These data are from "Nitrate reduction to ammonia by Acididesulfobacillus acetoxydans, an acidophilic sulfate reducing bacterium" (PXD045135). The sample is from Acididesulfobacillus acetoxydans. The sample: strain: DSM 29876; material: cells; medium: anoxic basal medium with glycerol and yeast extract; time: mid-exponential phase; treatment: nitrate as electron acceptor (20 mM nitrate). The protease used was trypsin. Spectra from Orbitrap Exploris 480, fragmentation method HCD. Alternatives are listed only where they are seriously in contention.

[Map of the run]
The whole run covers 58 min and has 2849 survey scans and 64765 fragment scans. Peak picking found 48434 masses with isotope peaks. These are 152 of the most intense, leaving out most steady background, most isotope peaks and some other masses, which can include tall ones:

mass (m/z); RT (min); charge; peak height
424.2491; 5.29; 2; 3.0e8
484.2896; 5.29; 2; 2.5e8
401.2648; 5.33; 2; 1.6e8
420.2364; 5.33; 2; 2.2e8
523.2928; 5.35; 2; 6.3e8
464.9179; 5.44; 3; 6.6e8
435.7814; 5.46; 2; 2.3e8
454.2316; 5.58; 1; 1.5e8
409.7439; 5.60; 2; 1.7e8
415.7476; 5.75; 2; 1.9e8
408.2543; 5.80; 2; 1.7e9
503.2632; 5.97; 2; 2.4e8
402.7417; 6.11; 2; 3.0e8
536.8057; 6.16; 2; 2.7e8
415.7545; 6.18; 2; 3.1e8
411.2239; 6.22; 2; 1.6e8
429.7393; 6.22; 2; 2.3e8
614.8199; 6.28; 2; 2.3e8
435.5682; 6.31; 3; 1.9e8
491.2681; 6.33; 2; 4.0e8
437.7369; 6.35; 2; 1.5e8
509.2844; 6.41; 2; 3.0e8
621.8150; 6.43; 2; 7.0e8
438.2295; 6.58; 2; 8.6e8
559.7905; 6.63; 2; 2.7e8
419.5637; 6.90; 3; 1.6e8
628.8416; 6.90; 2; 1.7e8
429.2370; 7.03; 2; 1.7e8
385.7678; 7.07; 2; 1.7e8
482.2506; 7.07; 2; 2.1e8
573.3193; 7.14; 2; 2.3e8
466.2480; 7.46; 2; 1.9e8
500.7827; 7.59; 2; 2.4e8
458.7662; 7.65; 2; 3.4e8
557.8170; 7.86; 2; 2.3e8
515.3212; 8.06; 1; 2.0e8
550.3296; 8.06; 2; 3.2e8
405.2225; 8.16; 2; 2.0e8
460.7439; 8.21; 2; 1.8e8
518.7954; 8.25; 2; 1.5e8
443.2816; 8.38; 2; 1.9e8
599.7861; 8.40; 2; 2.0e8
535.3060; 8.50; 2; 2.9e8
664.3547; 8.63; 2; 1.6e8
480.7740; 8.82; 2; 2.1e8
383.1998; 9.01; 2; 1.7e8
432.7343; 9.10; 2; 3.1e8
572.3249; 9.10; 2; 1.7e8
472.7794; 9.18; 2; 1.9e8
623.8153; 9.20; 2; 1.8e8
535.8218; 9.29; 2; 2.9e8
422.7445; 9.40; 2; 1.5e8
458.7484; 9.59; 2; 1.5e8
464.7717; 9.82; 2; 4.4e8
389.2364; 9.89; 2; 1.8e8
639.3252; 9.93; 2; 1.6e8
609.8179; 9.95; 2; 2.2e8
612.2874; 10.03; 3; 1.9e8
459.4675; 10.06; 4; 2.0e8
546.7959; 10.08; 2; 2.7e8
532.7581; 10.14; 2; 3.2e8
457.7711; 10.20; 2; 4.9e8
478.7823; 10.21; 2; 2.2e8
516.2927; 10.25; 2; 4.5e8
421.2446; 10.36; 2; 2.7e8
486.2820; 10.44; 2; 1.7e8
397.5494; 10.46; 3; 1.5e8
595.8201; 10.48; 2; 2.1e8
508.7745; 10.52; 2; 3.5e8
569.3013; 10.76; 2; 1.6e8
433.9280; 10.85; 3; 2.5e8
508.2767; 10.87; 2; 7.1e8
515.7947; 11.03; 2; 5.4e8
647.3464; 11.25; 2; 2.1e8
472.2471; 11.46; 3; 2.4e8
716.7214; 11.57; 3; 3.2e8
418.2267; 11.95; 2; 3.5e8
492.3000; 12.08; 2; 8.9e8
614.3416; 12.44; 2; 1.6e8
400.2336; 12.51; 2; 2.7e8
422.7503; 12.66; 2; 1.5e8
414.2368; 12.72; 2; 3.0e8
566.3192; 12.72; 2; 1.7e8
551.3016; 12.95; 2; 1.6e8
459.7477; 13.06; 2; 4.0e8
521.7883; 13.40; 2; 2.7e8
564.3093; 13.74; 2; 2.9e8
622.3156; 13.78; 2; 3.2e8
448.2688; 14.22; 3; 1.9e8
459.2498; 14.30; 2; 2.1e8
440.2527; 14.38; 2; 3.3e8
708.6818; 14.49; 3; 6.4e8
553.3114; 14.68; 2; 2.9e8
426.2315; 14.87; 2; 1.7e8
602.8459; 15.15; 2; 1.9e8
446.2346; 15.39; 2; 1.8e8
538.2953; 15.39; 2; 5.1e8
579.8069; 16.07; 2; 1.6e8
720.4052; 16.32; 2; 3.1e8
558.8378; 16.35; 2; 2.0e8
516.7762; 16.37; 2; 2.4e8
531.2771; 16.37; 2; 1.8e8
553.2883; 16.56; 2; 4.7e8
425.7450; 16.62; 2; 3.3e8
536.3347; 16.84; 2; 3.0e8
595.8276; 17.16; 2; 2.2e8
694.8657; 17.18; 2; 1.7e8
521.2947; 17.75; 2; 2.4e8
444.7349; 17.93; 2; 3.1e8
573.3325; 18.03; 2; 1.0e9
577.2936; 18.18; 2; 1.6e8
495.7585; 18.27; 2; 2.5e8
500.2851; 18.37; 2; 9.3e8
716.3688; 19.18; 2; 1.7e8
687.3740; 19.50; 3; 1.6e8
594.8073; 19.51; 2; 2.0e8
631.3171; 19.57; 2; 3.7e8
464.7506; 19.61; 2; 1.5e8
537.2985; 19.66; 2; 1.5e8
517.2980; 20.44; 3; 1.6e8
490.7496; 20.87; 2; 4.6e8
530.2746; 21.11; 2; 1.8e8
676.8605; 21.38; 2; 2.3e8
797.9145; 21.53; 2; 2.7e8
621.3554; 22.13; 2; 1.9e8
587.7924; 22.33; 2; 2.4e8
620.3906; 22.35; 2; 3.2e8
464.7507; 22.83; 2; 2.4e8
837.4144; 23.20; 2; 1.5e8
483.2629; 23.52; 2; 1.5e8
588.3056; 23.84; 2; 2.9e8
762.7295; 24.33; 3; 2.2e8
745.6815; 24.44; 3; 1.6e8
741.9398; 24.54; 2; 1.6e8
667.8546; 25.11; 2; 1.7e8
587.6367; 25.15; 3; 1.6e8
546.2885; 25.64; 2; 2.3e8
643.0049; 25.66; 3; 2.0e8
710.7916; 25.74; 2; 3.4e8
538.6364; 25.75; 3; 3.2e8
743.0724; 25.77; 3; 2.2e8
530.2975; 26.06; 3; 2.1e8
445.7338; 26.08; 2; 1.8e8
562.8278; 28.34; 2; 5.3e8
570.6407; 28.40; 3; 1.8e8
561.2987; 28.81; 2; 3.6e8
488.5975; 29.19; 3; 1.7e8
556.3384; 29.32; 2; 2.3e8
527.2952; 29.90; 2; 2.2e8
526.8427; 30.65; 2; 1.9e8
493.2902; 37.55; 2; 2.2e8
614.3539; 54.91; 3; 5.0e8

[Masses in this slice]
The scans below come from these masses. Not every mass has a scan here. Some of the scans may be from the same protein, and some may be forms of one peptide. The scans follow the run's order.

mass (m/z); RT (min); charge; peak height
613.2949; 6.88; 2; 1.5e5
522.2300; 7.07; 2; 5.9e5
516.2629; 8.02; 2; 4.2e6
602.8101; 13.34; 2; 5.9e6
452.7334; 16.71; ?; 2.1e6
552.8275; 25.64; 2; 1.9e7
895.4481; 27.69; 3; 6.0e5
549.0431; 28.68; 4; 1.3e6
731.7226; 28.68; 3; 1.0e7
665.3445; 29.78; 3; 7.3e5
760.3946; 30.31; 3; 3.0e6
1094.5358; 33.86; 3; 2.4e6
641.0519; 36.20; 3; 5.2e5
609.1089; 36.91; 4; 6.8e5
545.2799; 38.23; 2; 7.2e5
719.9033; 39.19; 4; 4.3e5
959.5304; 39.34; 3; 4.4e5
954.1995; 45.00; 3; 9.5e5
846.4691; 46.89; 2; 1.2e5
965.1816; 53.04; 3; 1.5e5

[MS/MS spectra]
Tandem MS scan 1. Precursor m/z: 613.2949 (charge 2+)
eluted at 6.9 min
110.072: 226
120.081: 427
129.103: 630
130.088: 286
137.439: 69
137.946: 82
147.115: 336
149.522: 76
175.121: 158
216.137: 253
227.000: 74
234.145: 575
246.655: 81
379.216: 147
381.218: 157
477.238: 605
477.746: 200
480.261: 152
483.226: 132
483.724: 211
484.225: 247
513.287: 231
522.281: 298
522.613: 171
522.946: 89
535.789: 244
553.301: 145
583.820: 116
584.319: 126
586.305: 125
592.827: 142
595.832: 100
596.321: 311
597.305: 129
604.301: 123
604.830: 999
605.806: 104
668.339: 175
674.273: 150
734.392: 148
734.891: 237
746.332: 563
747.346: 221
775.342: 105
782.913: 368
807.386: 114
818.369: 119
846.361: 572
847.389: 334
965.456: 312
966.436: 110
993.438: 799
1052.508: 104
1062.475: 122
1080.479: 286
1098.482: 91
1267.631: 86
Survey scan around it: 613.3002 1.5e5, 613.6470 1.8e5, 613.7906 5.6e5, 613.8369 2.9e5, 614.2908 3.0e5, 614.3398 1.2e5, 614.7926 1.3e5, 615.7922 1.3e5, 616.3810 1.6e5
Peptide: AGIHTPEESER - highly likely, 90%
Marked peaks: 110.07 -> imm(H) | 175.12 -> y1 | 379.22 -> b4 | 480.26 -> b5 | 483.72 -> y8-H2O++ | 484.23 -> y8-H2O++ M+1 | 604.30 -> p-H2O++ | 746.33 -> y6 | 847.39 -> y7 | 966.44 -> y8-H2O
Probably co-isolated: GTDERDTAFSK/2 at m/z 613.79, with 147.12 -> y1 | 234.15 -> y2 | 381.22 -> y3 | 553.30 -> y5 | 993.44 -> b9 | 1080.48 -> b10

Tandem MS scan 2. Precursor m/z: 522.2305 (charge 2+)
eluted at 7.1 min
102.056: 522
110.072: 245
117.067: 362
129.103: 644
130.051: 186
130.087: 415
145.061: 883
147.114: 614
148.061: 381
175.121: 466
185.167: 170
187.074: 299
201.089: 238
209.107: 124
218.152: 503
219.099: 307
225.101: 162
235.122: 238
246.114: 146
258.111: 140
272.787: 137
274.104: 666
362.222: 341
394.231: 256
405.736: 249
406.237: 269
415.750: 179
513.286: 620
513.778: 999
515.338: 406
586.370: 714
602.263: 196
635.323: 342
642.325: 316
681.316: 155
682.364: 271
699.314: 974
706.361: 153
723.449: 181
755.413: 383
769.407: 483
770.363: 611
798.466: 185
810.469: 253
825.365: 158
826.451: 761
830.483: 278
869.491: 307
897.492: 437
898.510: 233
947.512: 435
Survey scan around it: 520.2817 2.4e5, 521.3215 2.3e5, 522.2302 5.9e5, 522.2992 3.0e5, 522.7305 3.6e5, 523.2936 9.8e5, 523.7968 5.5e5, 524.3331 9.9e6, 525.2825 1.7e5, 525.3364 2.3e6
Peptide: SGEAPHVM[Oxidation]AE - almost certain, 99%
Marked peaks: 102.06 -> imm(E) | 110.07 -> imm(H) | 117.07 -> a2 | 130.05 -> y1-H2O | 145.06 -> b2 | 148.06 -> y1 | 201.09 -> y2-H2O | 219.10 -> y2 | 246.11 -> a3 | 258.11 -> internal-GEA | 274.10 -> b3 | 602.26 -> y5 | 635.32 -> y6-CH4SO | 681.32 -> y6-H2O | 699.31 -> y6 | 706.36 -> y7-CH4SO | 770.36 -> y7 | 825.37 -> b8

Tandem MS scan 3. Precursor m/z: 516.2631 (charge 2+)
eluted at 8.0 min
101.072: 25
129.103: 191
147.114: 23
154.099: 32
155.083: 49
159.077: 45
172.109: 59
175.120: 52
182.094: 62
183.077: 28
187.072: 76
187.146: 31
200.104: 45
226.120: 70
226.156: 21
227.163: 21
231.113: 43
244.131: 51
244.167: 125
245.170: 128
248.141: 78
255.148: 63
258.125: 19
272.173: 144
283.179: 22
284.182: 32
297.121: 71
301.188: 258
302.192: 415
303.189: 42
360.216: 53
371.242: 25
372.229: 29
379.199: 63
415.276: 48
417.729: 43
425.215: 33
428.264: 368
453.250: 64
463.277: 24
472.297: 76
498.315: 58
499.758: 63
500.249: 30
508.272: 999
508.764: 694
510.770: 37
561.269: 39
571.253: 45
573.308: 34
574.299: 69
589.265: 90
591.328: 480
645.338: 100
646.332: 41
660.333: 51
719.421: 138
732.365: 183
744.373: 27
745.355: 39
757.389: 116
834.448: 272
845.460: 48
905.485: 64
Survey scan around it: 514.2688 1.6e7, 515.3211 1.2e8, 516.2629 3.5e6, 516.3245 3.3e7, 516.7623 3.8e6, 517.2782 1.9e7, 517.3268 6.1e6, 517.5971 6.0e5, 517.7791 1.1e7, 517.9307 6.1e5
Peptide: GELSAQEAAR - highly likely, 90%
Marked peaks: 101.07 -> imm(Q) | 159.08 -> a2 | 175.12 -> y1 | 187.07 -> b2 | 574.30 -> y5 | 645.34 -> y6 | 732.37 -> y7 | 845.46 -> y8

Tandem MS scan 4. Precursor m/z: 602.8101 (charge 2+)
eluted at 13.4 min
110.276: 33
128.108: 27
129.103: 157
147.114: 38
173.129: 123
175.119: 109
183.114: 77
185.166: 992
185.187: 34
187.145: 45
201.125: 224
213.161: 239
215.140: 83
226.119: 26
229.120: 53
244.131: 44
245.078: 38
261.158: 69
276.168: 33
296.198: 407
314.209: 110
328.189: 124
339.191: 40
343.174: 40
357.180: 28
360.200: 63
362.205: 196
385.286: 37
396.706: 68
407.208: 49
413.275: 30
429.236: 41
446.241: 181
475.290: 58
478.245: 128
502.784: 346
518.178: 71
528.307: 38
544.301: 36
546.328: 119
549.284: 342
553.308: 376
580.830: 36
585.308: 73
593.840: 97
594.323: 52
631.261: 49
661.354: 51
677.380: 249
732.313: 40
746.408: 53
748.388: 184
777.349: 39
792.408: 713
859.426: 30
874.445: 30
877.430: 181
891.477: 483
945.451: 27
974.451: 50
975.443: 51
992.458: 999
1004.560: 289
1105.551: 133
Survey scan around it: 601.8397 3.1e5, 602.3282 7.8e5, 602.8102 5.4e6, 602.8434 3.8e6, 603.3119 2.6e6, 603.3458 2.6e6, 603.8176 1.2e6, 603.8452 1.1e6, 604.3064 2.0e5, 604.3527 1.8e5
Peptide: VIDESDALTNK - almost certain, 99%
Marked peaks: 129.10 -> y1-H2O | 147.11 -> y1 | 185.17 -> a2 | 213.16 -> b2 | 244.13 -> y2-NH3 | 261.16 -> y2 | 328.19 -> b3 | 362.21 -> y3 | 475.29 -> y4 | 546.33 -> y5 | 661.35 -> y6 | 748.39 -> y7 | 859.43 -> y8-H2O | 877.43 -> y8 | 974.45 -> y9-H2O | 992.46 -> y9 | 1105.55 -> y10
Probably co-isolated: VTLVDKAAMTR/2 at m/z 602.85, with 175.12 -> y1 | 201.13 -> b2 | 276.17 -> y2 | 314.21 -> b3 | 407.21 -> y3 | 413.28 -> b4 | 478.25 -> y4 | 528.31 -> b5 | 549.28 -> y5 | 677.38 -> y6 | 792.41 -> y7 | 891.48 -> y8 | 1004.56 -> y9

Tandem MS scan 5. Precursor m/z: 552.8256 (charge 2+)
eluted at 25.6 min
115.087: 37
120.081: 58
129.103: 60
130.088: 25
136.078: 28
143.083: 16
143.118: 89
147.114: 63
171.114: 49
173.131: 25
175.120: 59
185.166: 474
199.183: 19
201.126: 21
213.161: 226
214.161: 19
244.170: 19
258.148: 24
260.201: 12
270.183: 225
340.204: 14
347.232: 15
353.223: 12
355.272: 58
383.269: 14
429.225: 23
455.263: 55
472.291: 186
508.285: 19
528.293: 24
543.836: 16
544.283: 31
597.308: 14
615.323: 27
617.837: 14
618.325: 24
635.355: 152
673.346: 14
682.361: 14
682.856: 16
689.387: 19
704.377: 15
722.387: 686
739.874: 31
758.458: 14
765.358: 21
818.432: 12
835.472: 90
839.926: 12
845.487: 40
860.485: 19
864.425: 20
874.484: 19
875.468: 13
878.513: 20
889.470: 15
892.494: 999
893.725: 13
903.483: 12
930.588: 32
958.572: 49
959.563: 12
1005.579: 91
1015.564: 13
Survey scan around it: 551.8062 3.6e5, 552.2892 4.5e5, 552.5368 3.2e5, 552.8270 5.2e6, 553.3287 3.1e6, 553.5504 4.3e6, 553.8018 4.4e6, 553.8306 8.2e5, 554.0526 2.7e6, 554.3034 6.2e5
Peptide: VLGISYPTVR - almost certain, 99%
Marked peaks: 136.08 -> imm(Y) | 143.12 -> internal-LG-CO | 171.11 -> internal-LG | 173.13 -> internal-IS-CO | 175.12 -> y1 | 185.17 -> a2 | 201.13 -> internal-IS | 213.16 -> b2 | 258.15 -> internal-GIS | 270.18 -> b3 | 355.27 -> a4 | 383.27 -> b4 | 455.26 -> y4-NH3 | 472.29 -> y4 | 618.33 -> y5-NH3 | 635.36 -> y5 | 704.38 -> y6-H2O | 722.39 -> y6 | 835.47 -> y7 | 874.48 -> y8-H2O | 875.47 -> y8-NH3 | 892.49 -> y8 | 1005.58 -> y9

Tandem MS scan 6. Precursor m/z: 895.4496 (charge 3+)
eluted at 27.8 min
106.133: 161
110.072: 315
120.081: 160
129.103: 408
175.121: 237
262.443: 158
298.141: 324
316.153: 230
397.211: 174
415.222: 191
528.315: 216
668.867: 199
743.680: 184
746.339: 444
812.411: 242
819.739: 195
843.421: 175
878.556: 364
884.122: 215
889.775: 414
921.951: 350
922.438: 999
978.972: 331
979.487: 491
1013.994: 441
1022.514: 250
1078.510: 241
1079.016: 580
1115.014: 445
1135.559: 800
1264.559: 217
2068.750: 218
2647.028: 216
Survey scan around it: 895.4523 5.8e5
Peptide: LDSVIEALGYGPDKAGIHTPEESER via the M+1 peak - highly likely, 90%
Marked peaks: 110.07 -> imm(H) | 175.12 -> y1 | 298.14 -> b3-H2O | 316.15 -> b3 | 397.21 -> b4-H2O | 415.22 -> b4 | 746.34 -> y6 | 921.95 -> y17++

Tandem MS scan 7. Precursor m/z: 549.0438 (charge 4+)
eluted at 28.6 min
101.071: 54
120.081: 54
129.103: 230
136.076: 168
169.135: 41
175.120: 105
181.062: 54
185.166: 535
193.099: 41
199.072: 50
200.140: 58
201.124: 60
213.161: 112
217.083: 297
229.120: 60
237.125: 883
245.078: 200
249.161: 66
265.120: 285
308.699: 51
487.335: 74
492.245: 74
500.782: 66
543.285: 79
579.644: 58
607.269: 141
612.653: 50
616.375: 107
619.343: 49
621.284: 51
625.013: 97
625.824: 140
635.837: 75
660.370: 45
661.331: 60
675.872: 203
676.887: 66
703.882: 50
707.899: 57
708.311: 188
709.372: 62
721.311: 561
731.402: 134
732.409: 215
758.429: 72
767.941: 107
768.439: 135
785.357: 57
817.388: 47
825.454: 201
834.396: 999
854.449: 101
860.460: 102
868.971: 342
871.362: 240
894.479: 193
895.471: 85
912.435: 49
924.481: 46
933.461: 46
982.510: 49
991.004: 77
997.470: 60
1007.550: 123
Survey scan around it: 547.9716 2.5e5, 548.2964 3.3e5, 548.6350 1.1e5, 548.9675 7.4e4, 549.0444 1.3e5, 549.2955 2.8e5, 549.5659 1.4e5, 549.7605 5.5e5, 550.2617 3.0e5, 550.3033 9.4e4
Peptide: VIDESDALTNKLYDEIRAK - almost certain, 99%
Marked peaks: 129.10 -> y1-H2O | 136.08 -> imm(Y) | 185.17 -> a2 | 200.14 -> y2-H2O | 201.12 -> y2-NH3 | 213.16 -> b2 | 487.34 -> y4 | 579.64 -> y15+++ | 616.38 -> y5 | 675.87 -> y11++ | 731.40 -> y6 | 732.41 -> y12++ | 767.94 -> y13++ | 768.44 -> y13++ M+1 | 825.45 -> y14++ | 860.46 -> y15-NH3++ | 868.97 -> y15++ | 894.48 -> y7 | 924.48 -> y16-H2O++ | 991.00 -> y17++ | 1007.55 -> y8
Probably co-isolated: TYLNDWMR/2 at m/z 549.76, with 175.12 -> y1 | 265.12 -> b2 | 492.25 -> b4 | 607.27 -> b5 | 721.31 -> y5 | 834.40 -> y6

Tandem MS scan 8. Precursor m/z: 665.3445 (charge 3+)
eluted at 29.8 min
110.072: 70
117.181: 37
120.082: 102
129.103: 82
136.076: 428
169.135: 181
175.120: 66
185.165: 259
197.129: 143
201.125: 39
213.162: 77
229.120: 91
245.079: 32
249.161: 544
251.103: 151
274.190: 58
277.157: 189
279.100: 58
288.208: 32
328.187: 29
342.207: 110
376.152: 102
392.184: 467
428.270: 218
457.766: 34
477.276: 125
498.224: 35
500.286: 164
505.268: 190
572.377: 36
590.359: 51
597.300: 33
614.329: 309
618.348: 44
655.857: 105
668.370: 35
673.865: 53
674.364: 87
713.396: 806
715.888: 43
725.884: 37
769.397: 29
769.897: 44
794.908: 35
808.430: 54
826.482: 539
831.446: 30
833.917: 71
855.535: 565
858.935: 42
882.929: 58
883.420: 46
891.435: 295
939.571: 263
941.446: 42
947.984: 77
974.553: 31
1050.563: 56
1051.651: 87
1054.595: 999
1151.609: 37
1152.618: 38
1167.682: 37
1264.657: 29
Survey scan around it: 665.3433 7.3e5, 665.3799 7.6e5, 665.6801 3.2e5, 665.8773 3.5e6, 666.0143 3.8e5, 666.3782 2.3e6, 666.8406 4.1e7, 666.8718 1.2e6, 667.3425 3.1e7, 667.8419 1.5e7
Relative to scan 7, the neutral mass is about 199.13 Da lighter. Recurring here: that scan's b2. Shifted by that mass, divided by the ion's charge: that scan's y4 to 288.21 (y2 here), y8 to 808.43 (y6 here), y13++ to 668.37 (y11++ here), y14++ to 725.88 (y12++ here), y15++ to 769.40 (y13++ here).
Peptide: VIDESDALTNKLYDEIR - almost certain, 99%
Marked peaks: 136.08 -> imm(Y) | 175.12 -> y1 | 185.17 -> a2 | 213.16 -> b2 | 288.21 -> y2 | 328.19 -> b3 | 668.37 -> y11++ | 725.88 -> y12++ | 769.40 -> y13++ | 769.90 -> y13++ M+1 | 808.43 -> y6 | 833.92 -> y14++ | 882.93 -> y15-NH3++ | 891.44 -> y15++ | 947.98 -> y16++ | 1050.56 -> y8 | 1151.61 -> y9 | 1152.62 -> y9 M+1
Probably co-isolated: YIDLIVNPEVR/2 at m/z 665.88, with 274.19 -> y2 | 277.16 -> b2 | 392.18 -> b3 | 500.29 -> y4 | 505.27 -> b4 | 614.33 -> y5 | 618.35 -> b5 | 713.40 -> y6 | 826.48 -> y7 | 939.57 -> y8 | 1054.60 -> y9 | 1167.68 -> y10

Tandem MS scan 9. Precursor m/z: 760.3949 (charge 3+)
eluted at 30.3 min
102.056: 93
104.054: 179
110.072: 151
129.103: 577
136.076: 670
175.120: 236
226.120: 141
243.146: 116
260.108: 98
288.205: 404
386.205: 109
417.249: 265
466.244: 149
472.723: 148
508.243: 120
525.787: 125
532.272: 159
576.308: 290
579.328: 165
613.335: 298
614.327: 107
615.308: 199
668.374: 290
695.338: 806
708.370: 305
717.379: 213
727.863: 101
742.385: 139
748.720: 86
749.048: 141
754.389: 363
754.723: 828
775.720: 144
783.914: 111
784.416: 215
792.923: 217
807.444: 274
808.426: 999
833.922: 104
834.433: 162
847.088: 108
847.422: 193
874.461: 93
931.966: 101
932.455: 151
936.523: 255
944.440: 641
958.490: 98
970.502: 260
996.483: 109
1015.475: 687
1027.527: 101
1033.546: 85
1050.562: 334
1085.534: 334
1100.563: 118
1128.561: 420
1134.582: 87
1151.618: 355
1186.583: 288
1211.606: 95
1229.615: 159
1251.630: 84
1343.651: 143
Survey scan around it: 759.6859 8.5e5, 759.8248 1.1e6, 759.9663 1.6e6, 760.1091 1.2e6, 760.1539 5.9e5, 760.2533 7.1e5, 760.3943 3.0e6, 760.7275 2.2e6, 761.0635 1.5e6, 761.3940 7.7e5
Relative to scan 8, this peptide measures about 285.15 Da heavier. The peaks in common include that scan's y1, y2, y6, y8, y9, y11++ and y14++. Moved by the same mass: that scan's b3 to 613.34 (b5 here).
Peptide: ERVIDESDALTNKLYDEIR - almost certain, 99%
Marked peaks: 102.06 -> a1 | 136.08 -> imm(Y) | 175.12 -> y1 | 243.15 -> internal-NK | 288.21 -> y2 | 417.25 -> y3 | 472.72 -> b8++ | 508.24 -> b9++ | 525.79 -> y8++ | 532.27 -> y4 | 576.31 -> y9++ | 613.34 -> b5 | 615.31 -> b11++ | 668.37 -> y11++ | 695.34 -> y5 | 717.38 -> y12-NH3++ | 727.86 -> b13-NH3++ | 742.39 -> b6 | 754.39 -> p-H2O+++ | 754.72 -> p-NH3+++ | 783.91 -> b14-H2O++ | 784.42 -> b14-NH3++ | 792.92 -> b14++ | 808.43 -> y6 | 833.92 -> y14++ | 874.46 -> b15++ | 931.97 -> b16++ | 936.52 -> y7 | 944.44 -> b8 | 996.48 -> b17++ | 1015.48 -> b9 | 1033.55 -> y8-NH3 | 1050.56 -> y8 | 1100.56 -> a10 | 1128.56 -> b10 | 1134.58 -> y9-NH3 | 1151.62 -> y9 | 1211.61 -> b11-H2O | 1229.62 -> b11 | 1343.65 -> b12
Probably co-isolated: LGYTDYVELGYAR/2 at m/z 760.38, with 466.24 -> y4 | 579.33 -> y5 | 708.37 -> y6 | 807.44 -> y7 | 970.50 -> y8 | 1085.53 -> y9 | 1186.58 -> y10

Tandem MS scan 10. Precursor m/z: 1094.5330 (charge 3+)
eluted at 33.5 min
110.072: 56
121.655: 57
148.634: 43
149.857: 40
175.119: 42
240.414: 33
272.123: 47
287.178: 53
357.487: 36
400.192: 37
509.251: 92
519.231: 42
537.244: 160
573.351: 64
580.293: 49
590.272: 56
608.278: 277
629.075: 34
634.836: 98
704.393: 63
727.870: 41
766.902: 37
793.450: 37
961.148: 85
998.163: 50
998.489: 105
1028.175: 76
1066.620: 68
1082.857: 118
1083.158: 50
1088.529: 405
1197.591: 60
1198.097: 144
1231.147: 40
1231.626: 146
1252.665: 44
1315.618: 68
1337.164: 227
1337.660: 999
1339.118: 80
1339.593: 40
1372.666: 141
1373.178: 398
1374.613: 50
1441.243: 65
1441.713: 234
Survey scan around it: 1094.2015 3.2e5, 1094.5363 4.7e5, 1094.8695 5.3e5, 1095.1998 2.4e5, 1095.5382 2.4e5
Peptide: EAAQHAPDLEYSWLN[Deamidated]TWPTTPSPDLRER - more likely than not, 70% / none of these - less likely, 30%
Marked peaks: 110.07 -> imm(H) | 175.12 -> y1 | 272.12 -> b3 | 287.18 -> y4++ | 509.25 -> a5 | 519.23 -> b5-H2O | 537.24 -> b5 | 573.35 -> y4 | 590.27 -> b6-H2O | 608.28 -> b6 | 634.84 -> y11++ | 727.87 -> y12++ | 1088.53 -> p-H2O+++ | 1231.63 -> y20++ | 1337.66 -> y22++ | 1373.18 -> y23++ | 1441.71 -> y24++

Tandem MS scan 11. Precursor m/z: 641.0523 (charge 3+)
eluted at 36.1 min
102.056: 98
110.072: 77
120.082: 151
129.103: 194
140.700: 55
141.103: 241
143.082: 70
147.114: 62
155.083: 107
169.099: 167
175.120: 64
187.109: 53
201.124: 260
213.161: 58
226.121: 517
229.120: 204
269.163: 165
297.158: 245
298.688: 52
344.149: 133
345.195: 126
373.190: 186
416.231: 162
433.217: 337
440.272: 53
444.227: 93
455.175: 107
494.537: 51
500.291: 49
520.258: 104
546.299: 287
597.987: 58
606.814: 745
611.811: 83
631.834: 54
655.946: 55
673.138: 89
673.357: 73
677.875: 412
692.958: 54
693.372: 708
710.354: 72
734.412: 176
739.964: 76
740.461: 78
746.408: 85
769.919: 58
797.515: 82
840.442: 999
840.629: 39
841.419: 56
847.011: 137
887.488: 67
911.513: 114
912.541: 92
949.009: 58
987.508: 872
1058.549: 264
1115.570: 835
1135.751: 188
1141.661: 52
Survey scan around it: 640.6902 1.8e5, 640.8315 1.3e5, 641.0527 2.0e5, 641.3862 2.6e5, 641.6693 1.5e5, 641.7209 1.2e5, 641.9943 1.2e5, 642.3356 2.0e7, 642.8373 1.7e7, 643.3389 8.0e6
Peptide: VEDVELTPLKPLEVLVK - highly likely, 90%
Marked peaks: 102.06 -> imm(E) | 129.10 -> y1-H2O | 147.11 -> y1 | 201.12 -> a2 | 229.12 -> b2 | 344.15 -> b3 | 739.96 -> y13++ | 740.46 -> y13++ M+1 | 797.52 -> y7 | 847.01 -> y15++ | 1135.75 -> y10

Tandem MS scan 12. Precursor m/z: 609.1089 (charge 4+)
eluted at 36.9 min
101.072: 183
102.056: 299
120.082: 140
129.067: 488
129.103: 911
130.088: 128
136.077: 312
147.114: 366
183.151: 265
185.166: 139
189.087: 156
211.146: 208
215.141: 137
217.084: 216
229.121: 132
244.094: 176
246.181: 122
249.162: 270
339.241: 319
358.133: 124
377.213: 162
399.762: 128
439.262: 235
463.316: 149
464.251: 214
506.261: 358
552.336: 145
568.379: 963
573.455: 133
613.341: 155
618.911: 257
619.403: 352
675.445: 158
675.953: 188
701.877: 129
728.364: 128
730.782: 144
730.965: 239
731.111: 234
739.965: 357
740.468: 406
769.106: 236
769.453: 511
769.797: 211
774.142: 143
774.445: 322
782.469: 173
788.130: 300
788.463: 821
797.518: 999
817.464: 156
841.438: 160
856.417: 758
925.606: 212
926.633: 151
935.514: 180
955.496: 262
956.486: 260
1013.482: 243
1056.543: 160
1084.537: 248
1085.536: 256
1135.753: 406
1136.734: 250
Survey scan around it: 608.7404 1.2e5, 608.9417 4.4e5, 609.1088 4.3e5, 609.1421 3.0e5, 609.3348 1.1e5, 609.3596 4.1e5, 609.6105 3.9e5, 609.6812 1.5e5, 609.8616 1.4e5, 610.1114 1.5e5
Against scan 11, the neutral mass is about 512.27 Da heavier. Recurring here: that scan's y1, y7, y10 and y13++. Shifted by that mass: that scan's b3 to 856.42 (b8 here).
Peptide: AGDLRVEDVELTPLKPLEVLVK - almost certain, 99%
Marked peaks: 101.07 -> a2 | 102.06 -> imm(E) | 129.07 -> b2 | 129.10 -> y1-H2O | 130.09 -> y1-NH3 | 147.11 -> y1 | 183.15 -> internal-PL-CO | 211.15 -> internal-PL | 215.14 -> internal-LT | 229.12 -> internal-DL | 244.09 -> b3 | 246.18 -> y2 | 339.24 -> internal-PLK | 463.32 -> y8++ | 568.38 -> y10++ | 618.91 -> y11++ | 675.45 -> y12++ | 675.95 -> y12++ M+1 | 730.78 -> y19+++ | 730.97 -> y13-H2O++ | 731.11 -> y19+++ M+1 | 739.97 -> y13++ | 740.47 -> y13++ M+1 | 788.13 -> y21+++ | 788.46 -> y21+++ M+1 | 797.52 -> y7 | 856.42 -> b8 | 925.61 -> y8 | 955.50 -> b9 | 1056.54 -> a10 | 1084.54 -> b10 | 1085.54 -> b10 M+1 | 1135.75 -> y10

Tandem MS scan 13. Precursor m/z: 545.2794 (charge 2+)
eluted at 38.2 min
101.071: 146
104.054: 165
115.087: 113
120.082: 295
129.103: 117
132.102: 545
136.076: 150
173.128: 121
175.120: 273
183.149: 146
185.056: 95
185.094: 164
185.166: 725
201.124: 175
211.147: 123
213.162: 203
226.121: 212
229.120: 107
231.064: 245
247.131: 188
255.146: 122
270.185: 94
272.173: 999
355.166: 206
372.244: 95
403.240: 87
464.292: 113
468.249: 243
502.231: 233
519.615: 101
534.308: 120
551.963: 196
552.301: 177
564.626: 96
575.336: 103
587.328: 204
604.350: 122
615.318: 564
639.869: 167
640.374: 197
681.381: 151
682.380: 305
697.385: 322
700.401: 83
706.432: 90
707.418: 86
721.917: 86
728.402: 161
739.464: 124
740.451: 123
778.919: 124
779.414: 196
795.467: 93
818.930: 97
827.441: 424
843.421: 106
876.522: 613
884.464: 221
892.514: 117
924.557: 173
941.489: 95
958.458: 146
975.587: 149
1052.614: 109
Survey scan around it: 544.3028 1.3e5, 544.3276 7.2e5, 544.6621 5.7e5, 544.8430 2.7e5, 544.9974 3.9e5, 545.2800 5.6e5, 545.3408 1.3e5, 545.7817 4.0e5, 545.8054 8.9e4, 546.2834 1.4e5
Peptide: LPQEFIDDL - almost certain, 99%
Marked peaks: 101.07 -> imm(Q) | 120.08 -> imm(F) | 132.10 -> y1 | 183.15 -> a2 | 211.15 -> b2 | 229.12 -> y2-H2O | 247.13 -> y2 | 355.17 -> internal-PQE | 468.25 -> b4 | 502.23 -> internal-PQEF | 615.32 -> b5 | 728.40 -> b6 | 843.42 -> b7 | 958.46 -> b8

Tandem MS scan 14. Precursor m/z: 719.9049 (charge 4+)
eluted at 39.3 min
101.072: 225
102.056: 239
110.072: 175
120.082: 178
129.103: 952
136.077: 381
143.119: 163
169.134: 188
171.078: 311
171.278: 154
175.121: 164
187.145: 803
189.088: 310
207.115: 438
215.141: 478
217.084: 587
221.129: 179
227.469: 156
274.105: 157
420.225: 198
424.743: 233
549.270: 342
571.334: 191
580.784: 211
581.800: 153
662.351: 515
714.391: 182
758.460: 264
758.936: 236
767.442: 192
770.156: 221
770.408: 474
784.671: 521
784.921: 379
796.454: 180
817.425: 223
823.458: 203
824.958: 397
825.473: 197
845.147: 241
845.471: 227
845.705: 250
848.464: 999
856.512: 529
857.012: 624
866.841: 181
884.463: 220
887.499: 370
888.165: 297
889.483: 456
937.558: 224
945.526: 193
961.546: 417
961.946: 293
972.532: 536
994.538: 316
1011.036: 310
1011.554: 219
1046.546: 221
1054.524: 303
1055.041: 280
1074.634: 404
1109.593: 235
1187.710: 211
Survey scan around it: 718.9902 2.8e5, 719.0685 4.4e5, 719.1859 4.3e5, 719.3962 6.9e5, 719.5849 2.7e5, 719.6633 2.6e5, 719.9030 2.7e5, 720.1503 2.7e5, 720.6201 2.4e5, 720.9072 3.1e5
Peptide: TDGAM[Oxidation]AEFVKVPVTNLLLLPDKVSFR - highly likely, 90%
Marked peaks: 102.06 -> imm(E) | 120.08 -> imm(F) | 175.12 -> y1 | 189.09 -> a2 | 217.08 -> b2 | 274.11 -> b3 | 571.33 -> y15+++ | 758.46 -> y13++ | 823.46 -> b23+++ | 848.46 -> y7 | 856.51 -> y15++ | 857.01 -> y15++ M+1 | 887.50 -> y24+++ | 961.55 -> y8 | 1074.63 -> y9 | 1187.71 -> y10

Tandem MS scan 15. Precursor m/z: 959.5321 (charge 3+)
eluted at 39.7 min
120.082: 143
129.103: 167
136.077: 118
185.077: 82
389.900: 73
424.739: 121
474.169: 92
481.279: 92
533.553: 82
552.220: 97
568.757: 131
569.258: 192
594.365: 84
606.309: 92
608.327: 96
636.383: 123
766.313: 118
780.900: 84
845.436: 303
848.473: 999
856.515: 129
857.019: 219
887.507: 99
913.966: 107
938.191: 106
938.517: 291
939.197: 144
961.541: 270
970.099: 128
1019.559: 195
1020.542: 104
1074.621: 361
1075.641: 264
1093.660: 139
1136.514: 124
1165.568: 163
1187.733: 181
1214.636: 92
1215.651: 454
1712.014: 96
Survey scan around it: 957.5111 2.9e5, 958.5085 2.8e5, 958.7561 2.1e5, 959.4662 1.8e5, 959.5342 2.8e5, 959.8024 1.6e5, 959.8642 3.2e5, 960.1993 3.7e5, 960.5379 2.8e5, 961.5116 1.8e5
Same neutral mass as scan 14, at another charge and at about the same time. Shared peaks include that scan's y7, y8, y9, y10, y15++ and y24+++.
Peptide: TDGAM[Oxidation]AEFVKVPVTNLLLLPDKVSFR - highly likely, 90%
Marked peaks: 120.08 -> imm(F) | 424.74 -> y7++ | 474.17 -> b5-H2O | 481.28 -> y8++ | 594.37 -> y10++ | 636.38 -> y5 | 845.44 -> b16++ | 848.47 -> y7 | 856.52 -> y15++ | 857.02 -> y15++ M+1 | 887.51 -> y24+++ | 961.54 -> y8 | 970.10 -> y17++ | 1074.62 -> y9 | 1165.57 -> b11 | 1187.73 -> y10 | 1712.01 -> y15

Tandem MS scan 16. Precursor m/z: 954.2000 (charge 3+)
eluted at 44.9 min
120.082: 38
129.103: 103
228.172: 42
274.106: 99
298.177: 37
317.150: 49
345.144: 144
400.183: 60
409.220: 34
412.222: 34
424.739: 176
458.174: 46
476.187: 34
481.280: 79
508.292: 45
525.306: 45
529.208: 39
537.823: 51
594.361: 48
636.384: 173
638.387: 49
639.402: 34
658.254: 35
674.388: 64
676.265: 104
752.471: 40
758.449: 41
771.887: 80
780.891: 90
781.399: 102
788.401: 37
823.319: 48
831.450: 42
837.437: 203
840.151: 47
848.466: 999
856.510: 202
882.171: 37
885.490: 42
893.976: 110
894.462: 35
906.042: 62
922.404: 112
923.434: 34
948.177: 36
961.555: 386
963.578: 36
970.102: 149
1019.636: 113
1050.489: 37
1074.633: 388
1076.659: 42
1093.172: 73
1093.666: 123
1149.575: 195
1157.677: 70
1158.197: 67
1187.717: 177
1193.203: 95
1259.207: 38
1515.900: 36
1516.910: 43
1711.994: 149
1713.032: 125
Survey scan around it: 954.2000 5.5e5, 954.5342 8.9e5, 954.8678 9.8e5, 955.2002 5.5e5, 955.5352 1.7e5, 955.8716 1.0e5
Relative to scan 15, the neutral mass is about 16.00 Da lighter. Recurring here: scan 15's y8, y8++, y9, y10, y10++, y15, y15++ and y17++. Moved by the same mass, divided by the ion's charge: that scan's b11 to 1149.58, b16++ to 837.44, y24+++ to 882.17.
Peptide: TDGAMAEFVKVPVTNLLLLPDKVSFR - almost certain, 99%
Marked peaks: 120.08 -> imm(F) | 228.17 -> internal-VK | 274.11 -> b3 | 298.18 -> internal-PVT | 317.15 -> a4 | 345.14 -> b4 | 409.22 -> y3 | 412.22 -> internal-PVTN | 424.74 -> y7++ | 458.17 -> b5-H2O | 476.19 -> b5 | 481.28 -> y8++ | 508.29 -> y4 | 525.31 -> internal-PVTNL | 529.21 -> b6-H2O | 537.82 -> y9++ | 594.36 -> y10++ | 636.38 -> y5 | 638.39 -> internal-PVTNLL | 658.25 -> b7-H2O | 676.27 -> b7 | 758.45 -> y13++ | 771.89 -> b15-H2O++ | 780.89 -> b15++ | 781.40 -> b15++ M+1 | 823.32 -> b8 | 831.45 -> y7-NH3 | 837.44 -> b16++ | 848.47 -> y7 | 856.51 -> y15++ | 882.17 -> y24+++ | 893.98 -> b17++ | 906.04 -> y16++ | 922.40 -> b9 | 948.18 -> p-H2O+++ | 961.56 -> y8 | 970.10 -> y17++ | 1019.64 -> y18++ | 1050.49 -> b10 | 1074.63 -> y9 | 1093.17 -> y19++ | 1093.67 -> y19++ M+1 | 1149.58 -> b11 | 1157.68 -> y20++ | 1187.72 -> y10 | 1193.20 -> y21++ | 1515.90 -> y13 | 1516.91 -> y13 M+1 | 1711.99 -> y15

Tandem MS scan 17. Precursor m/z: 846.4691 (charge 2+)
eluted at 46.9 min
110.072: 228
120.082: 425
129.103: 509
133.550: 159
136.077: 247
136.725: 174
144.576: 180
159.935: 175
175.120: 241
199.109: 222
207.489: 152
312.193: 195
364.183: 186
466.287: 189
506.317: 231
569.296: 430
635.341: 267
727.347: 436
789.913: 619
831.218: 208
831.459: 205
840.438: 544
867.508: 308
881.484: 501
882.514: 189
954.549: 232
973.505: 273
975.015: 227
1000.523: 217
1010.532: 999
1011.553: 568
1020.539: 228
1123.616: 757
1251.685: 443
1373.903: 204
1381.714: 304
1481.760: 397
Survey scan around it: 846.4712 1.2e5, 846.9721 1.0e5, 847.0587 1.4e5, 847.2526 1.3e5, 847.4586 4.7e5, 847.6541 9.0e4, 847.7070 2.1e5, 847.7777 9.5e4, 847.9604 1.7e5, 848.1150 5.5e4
Peptide: LPTEQLEFVEAFIR - highly likely, 90%
Marked peaks: 120.08 -> imm(F) | 175.12 -> y1 | 199.11 -> internal-PT | 312.19 -> b3 | 506.32 -> y4 | 569.30 -> b5 | 635.34 -> y5 | 789.91 -> y13++ | 881.48 -> y7 | 1010.53 -> y8 | 1123.62 -> y9 | 1251.69 -> y10 | 1481.76 -> y12

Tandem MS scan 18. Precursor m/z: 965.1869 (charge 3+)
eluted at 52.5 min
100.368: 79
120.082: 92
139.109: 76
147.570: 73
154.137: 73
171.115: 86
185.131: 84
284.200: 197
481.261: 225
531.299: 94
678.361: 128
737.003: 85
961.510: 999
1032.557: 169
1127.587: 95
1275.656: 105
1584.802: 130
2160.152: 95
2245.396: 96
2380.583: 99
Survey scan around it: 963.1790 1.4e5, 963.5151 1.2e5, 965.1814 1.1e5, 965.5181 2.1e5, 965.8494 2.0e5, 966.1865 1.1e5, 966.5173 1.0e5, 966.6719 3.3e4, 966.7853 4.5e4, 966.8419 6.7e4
Peptide: GLLLADPIVSYEFSLDQAPSVFDQIR - highly likely, 90%
Marked peaks: 120.08 -> imm(F) | 171.12 -> b2 | 185.13 -> internal-LA | 284.20 -> b3 | 481.26 -> y8++ | 531.30 -> y4 | 678.36 -> y5 | 961.51 -> y8 | 1032.56 -> y9 | 1275.66 -> y11

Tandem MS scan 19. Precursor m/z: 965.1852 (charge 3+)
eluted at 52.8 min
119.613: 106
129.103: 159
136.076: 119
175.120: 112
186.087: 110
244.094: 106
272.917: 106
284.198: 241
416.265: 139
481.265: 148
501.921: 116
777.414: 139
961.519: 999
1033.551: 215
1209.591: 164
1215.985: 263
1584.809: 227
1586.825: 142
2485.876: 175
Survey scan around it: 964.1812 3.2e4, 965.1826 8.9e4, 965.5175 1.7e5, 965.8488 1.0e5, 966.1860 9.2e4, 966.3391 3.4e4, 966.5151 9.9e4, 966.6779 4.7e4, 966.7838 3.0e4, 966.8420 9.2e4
Same precursor as scan 18 and at about the same time. Shared peaks include scan 18's b3, y8 and y8++.
Peptide: GLLLADPIVSYEFSLDQAPSVFDQIR - about even, 60% / none of these - about even, 40%
Marked peaks: 136.08 -> imm(Y) | 175.12 -> y1 | 244.09 -> internal-DQ | 284.20 -> b3 | 416.27 -> y3 | 481.27 -> y8++ | 961.52 -> y8

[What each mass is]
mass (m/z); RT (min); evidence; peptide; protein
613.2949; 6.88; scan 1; AGIHTPEESER; DUF2089 domain-containing protein (A0A8S0Y1X3)
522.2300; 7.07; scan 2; SGEAPHVM[Oxidation]AE; Drug resistance transporter EmrB/QacA subfamily (A0A8S0VVJ1)
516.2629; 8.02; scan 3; GELSAQEAAR; DUF2089 domain-containing protein (A0A8S0Y1X3)
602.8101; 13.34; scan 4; VIDESDALTNK; Universal stress protein UspA-like protein (A0A8S0VVN4)
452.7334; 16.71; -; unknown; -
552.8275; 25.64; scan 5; VLGISYPTVR; DUF2089 domain-containing protein (A0A8S0Y1X3)
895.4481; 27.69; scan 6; LDSVIEALGYGPDKAGIHTPEESER via the M+1 peak; DUF2089 domain-containing protein (A0A8S0Y1X3)
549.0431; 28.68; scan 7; VIDESDALTNKLYDEIRAK; Universal stress protein UspA-like protein (A0A8S0VVN4)
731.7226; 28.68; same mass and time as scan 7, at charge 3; VIDESDALTNKLYDEIRAK; Universal stress protein UspA-like protein (A0A8S0VVN4)
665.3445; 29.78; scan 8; VIDESDALTNKLYDEIR; Universal stress protein UspA-like protein (A0A8S0VVN4)
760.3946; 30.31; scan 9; ERVIDESDALTNKLYDEIR; Universal stress protein UspA-like protein (A0A8S0VVN4)
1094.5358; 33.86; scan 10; EAAQHAPDLEYSWLN[Deamidated]TWPTTPSPDLRER (uncertain); Universal stress protein UspA-like protein (A0A8S0VVN4), if the peptide is right
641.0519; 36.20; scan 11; VEDVELTPLKPLEVLVK; Alcohol dehydrogenase GroES-like domain protein (A0A8S0VWG3)
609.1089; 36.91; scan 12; AGDLRVEDVELTPLKPLEVLVK; Alcohol dehydrogenase GroES-like domain protein (A0A8S0VWG3)
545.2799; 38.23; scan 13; LPQEFIDDL; Universal stress protein UspA-like protein (A0A8S0VVN4)
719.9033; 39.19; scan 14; TDGAM[Oxidation]AEFVKVPVTNLLLLPDKVSFR; Alcohol dehydrogenase GroES-like domain protein (A0A8S0VWG3)
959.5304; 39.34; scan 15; TDGAM[Oxidation]AEFVKVPVTNLLLLPDKVSFR; Alcohol dehydrogenase GroES-like domain protein (A0A8S0VWG3)
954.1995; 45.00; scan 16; TDGAMAEFVKVPVTNLLLLPDKVSFR; Alcohol dehydrogenase GroES-like domain protein (A0A8S0VWG3)
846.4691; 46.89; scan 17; LPTEQLEFVEAFIR; DUF2089 domain-containing protein (A0A8S0Y1X3)
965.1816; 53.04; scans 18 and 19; GLLLADPIVSYEFSLDQAPSVFDQIR; Alcohol dehydrogenase GroES-like domain protein (A0A8S0VWG3)

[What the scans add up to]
- Scans 1, 3, 5, 6 and 17: 5 peptides of DUF2089 domain-containing protein (DEACI_0704, A0A8S0Y1X3). These scans cover residues 42-55, 66-75, 78-102 and 113-122 of its 128 residues.
- Scans 4, 7, 8, 9 and 13: 5 peptides of Universal stress protein UspA-like protein (DEACI_0472, A0A8S0VVN4). These scans cover residues 71-91 and 169-177 of its 177 residues. Scan 10 may belong here too.
- Scans 11, 12, 14, 15, 16 and 18: 4 peptides of Alcohol dehydrogenase GroES-like domain protein (DEACI_1496, A0A8S0VWG3). These scans cover residues 9-30, 112-137 and 309-334 of its 352 residues. Scan 19 may belong here too.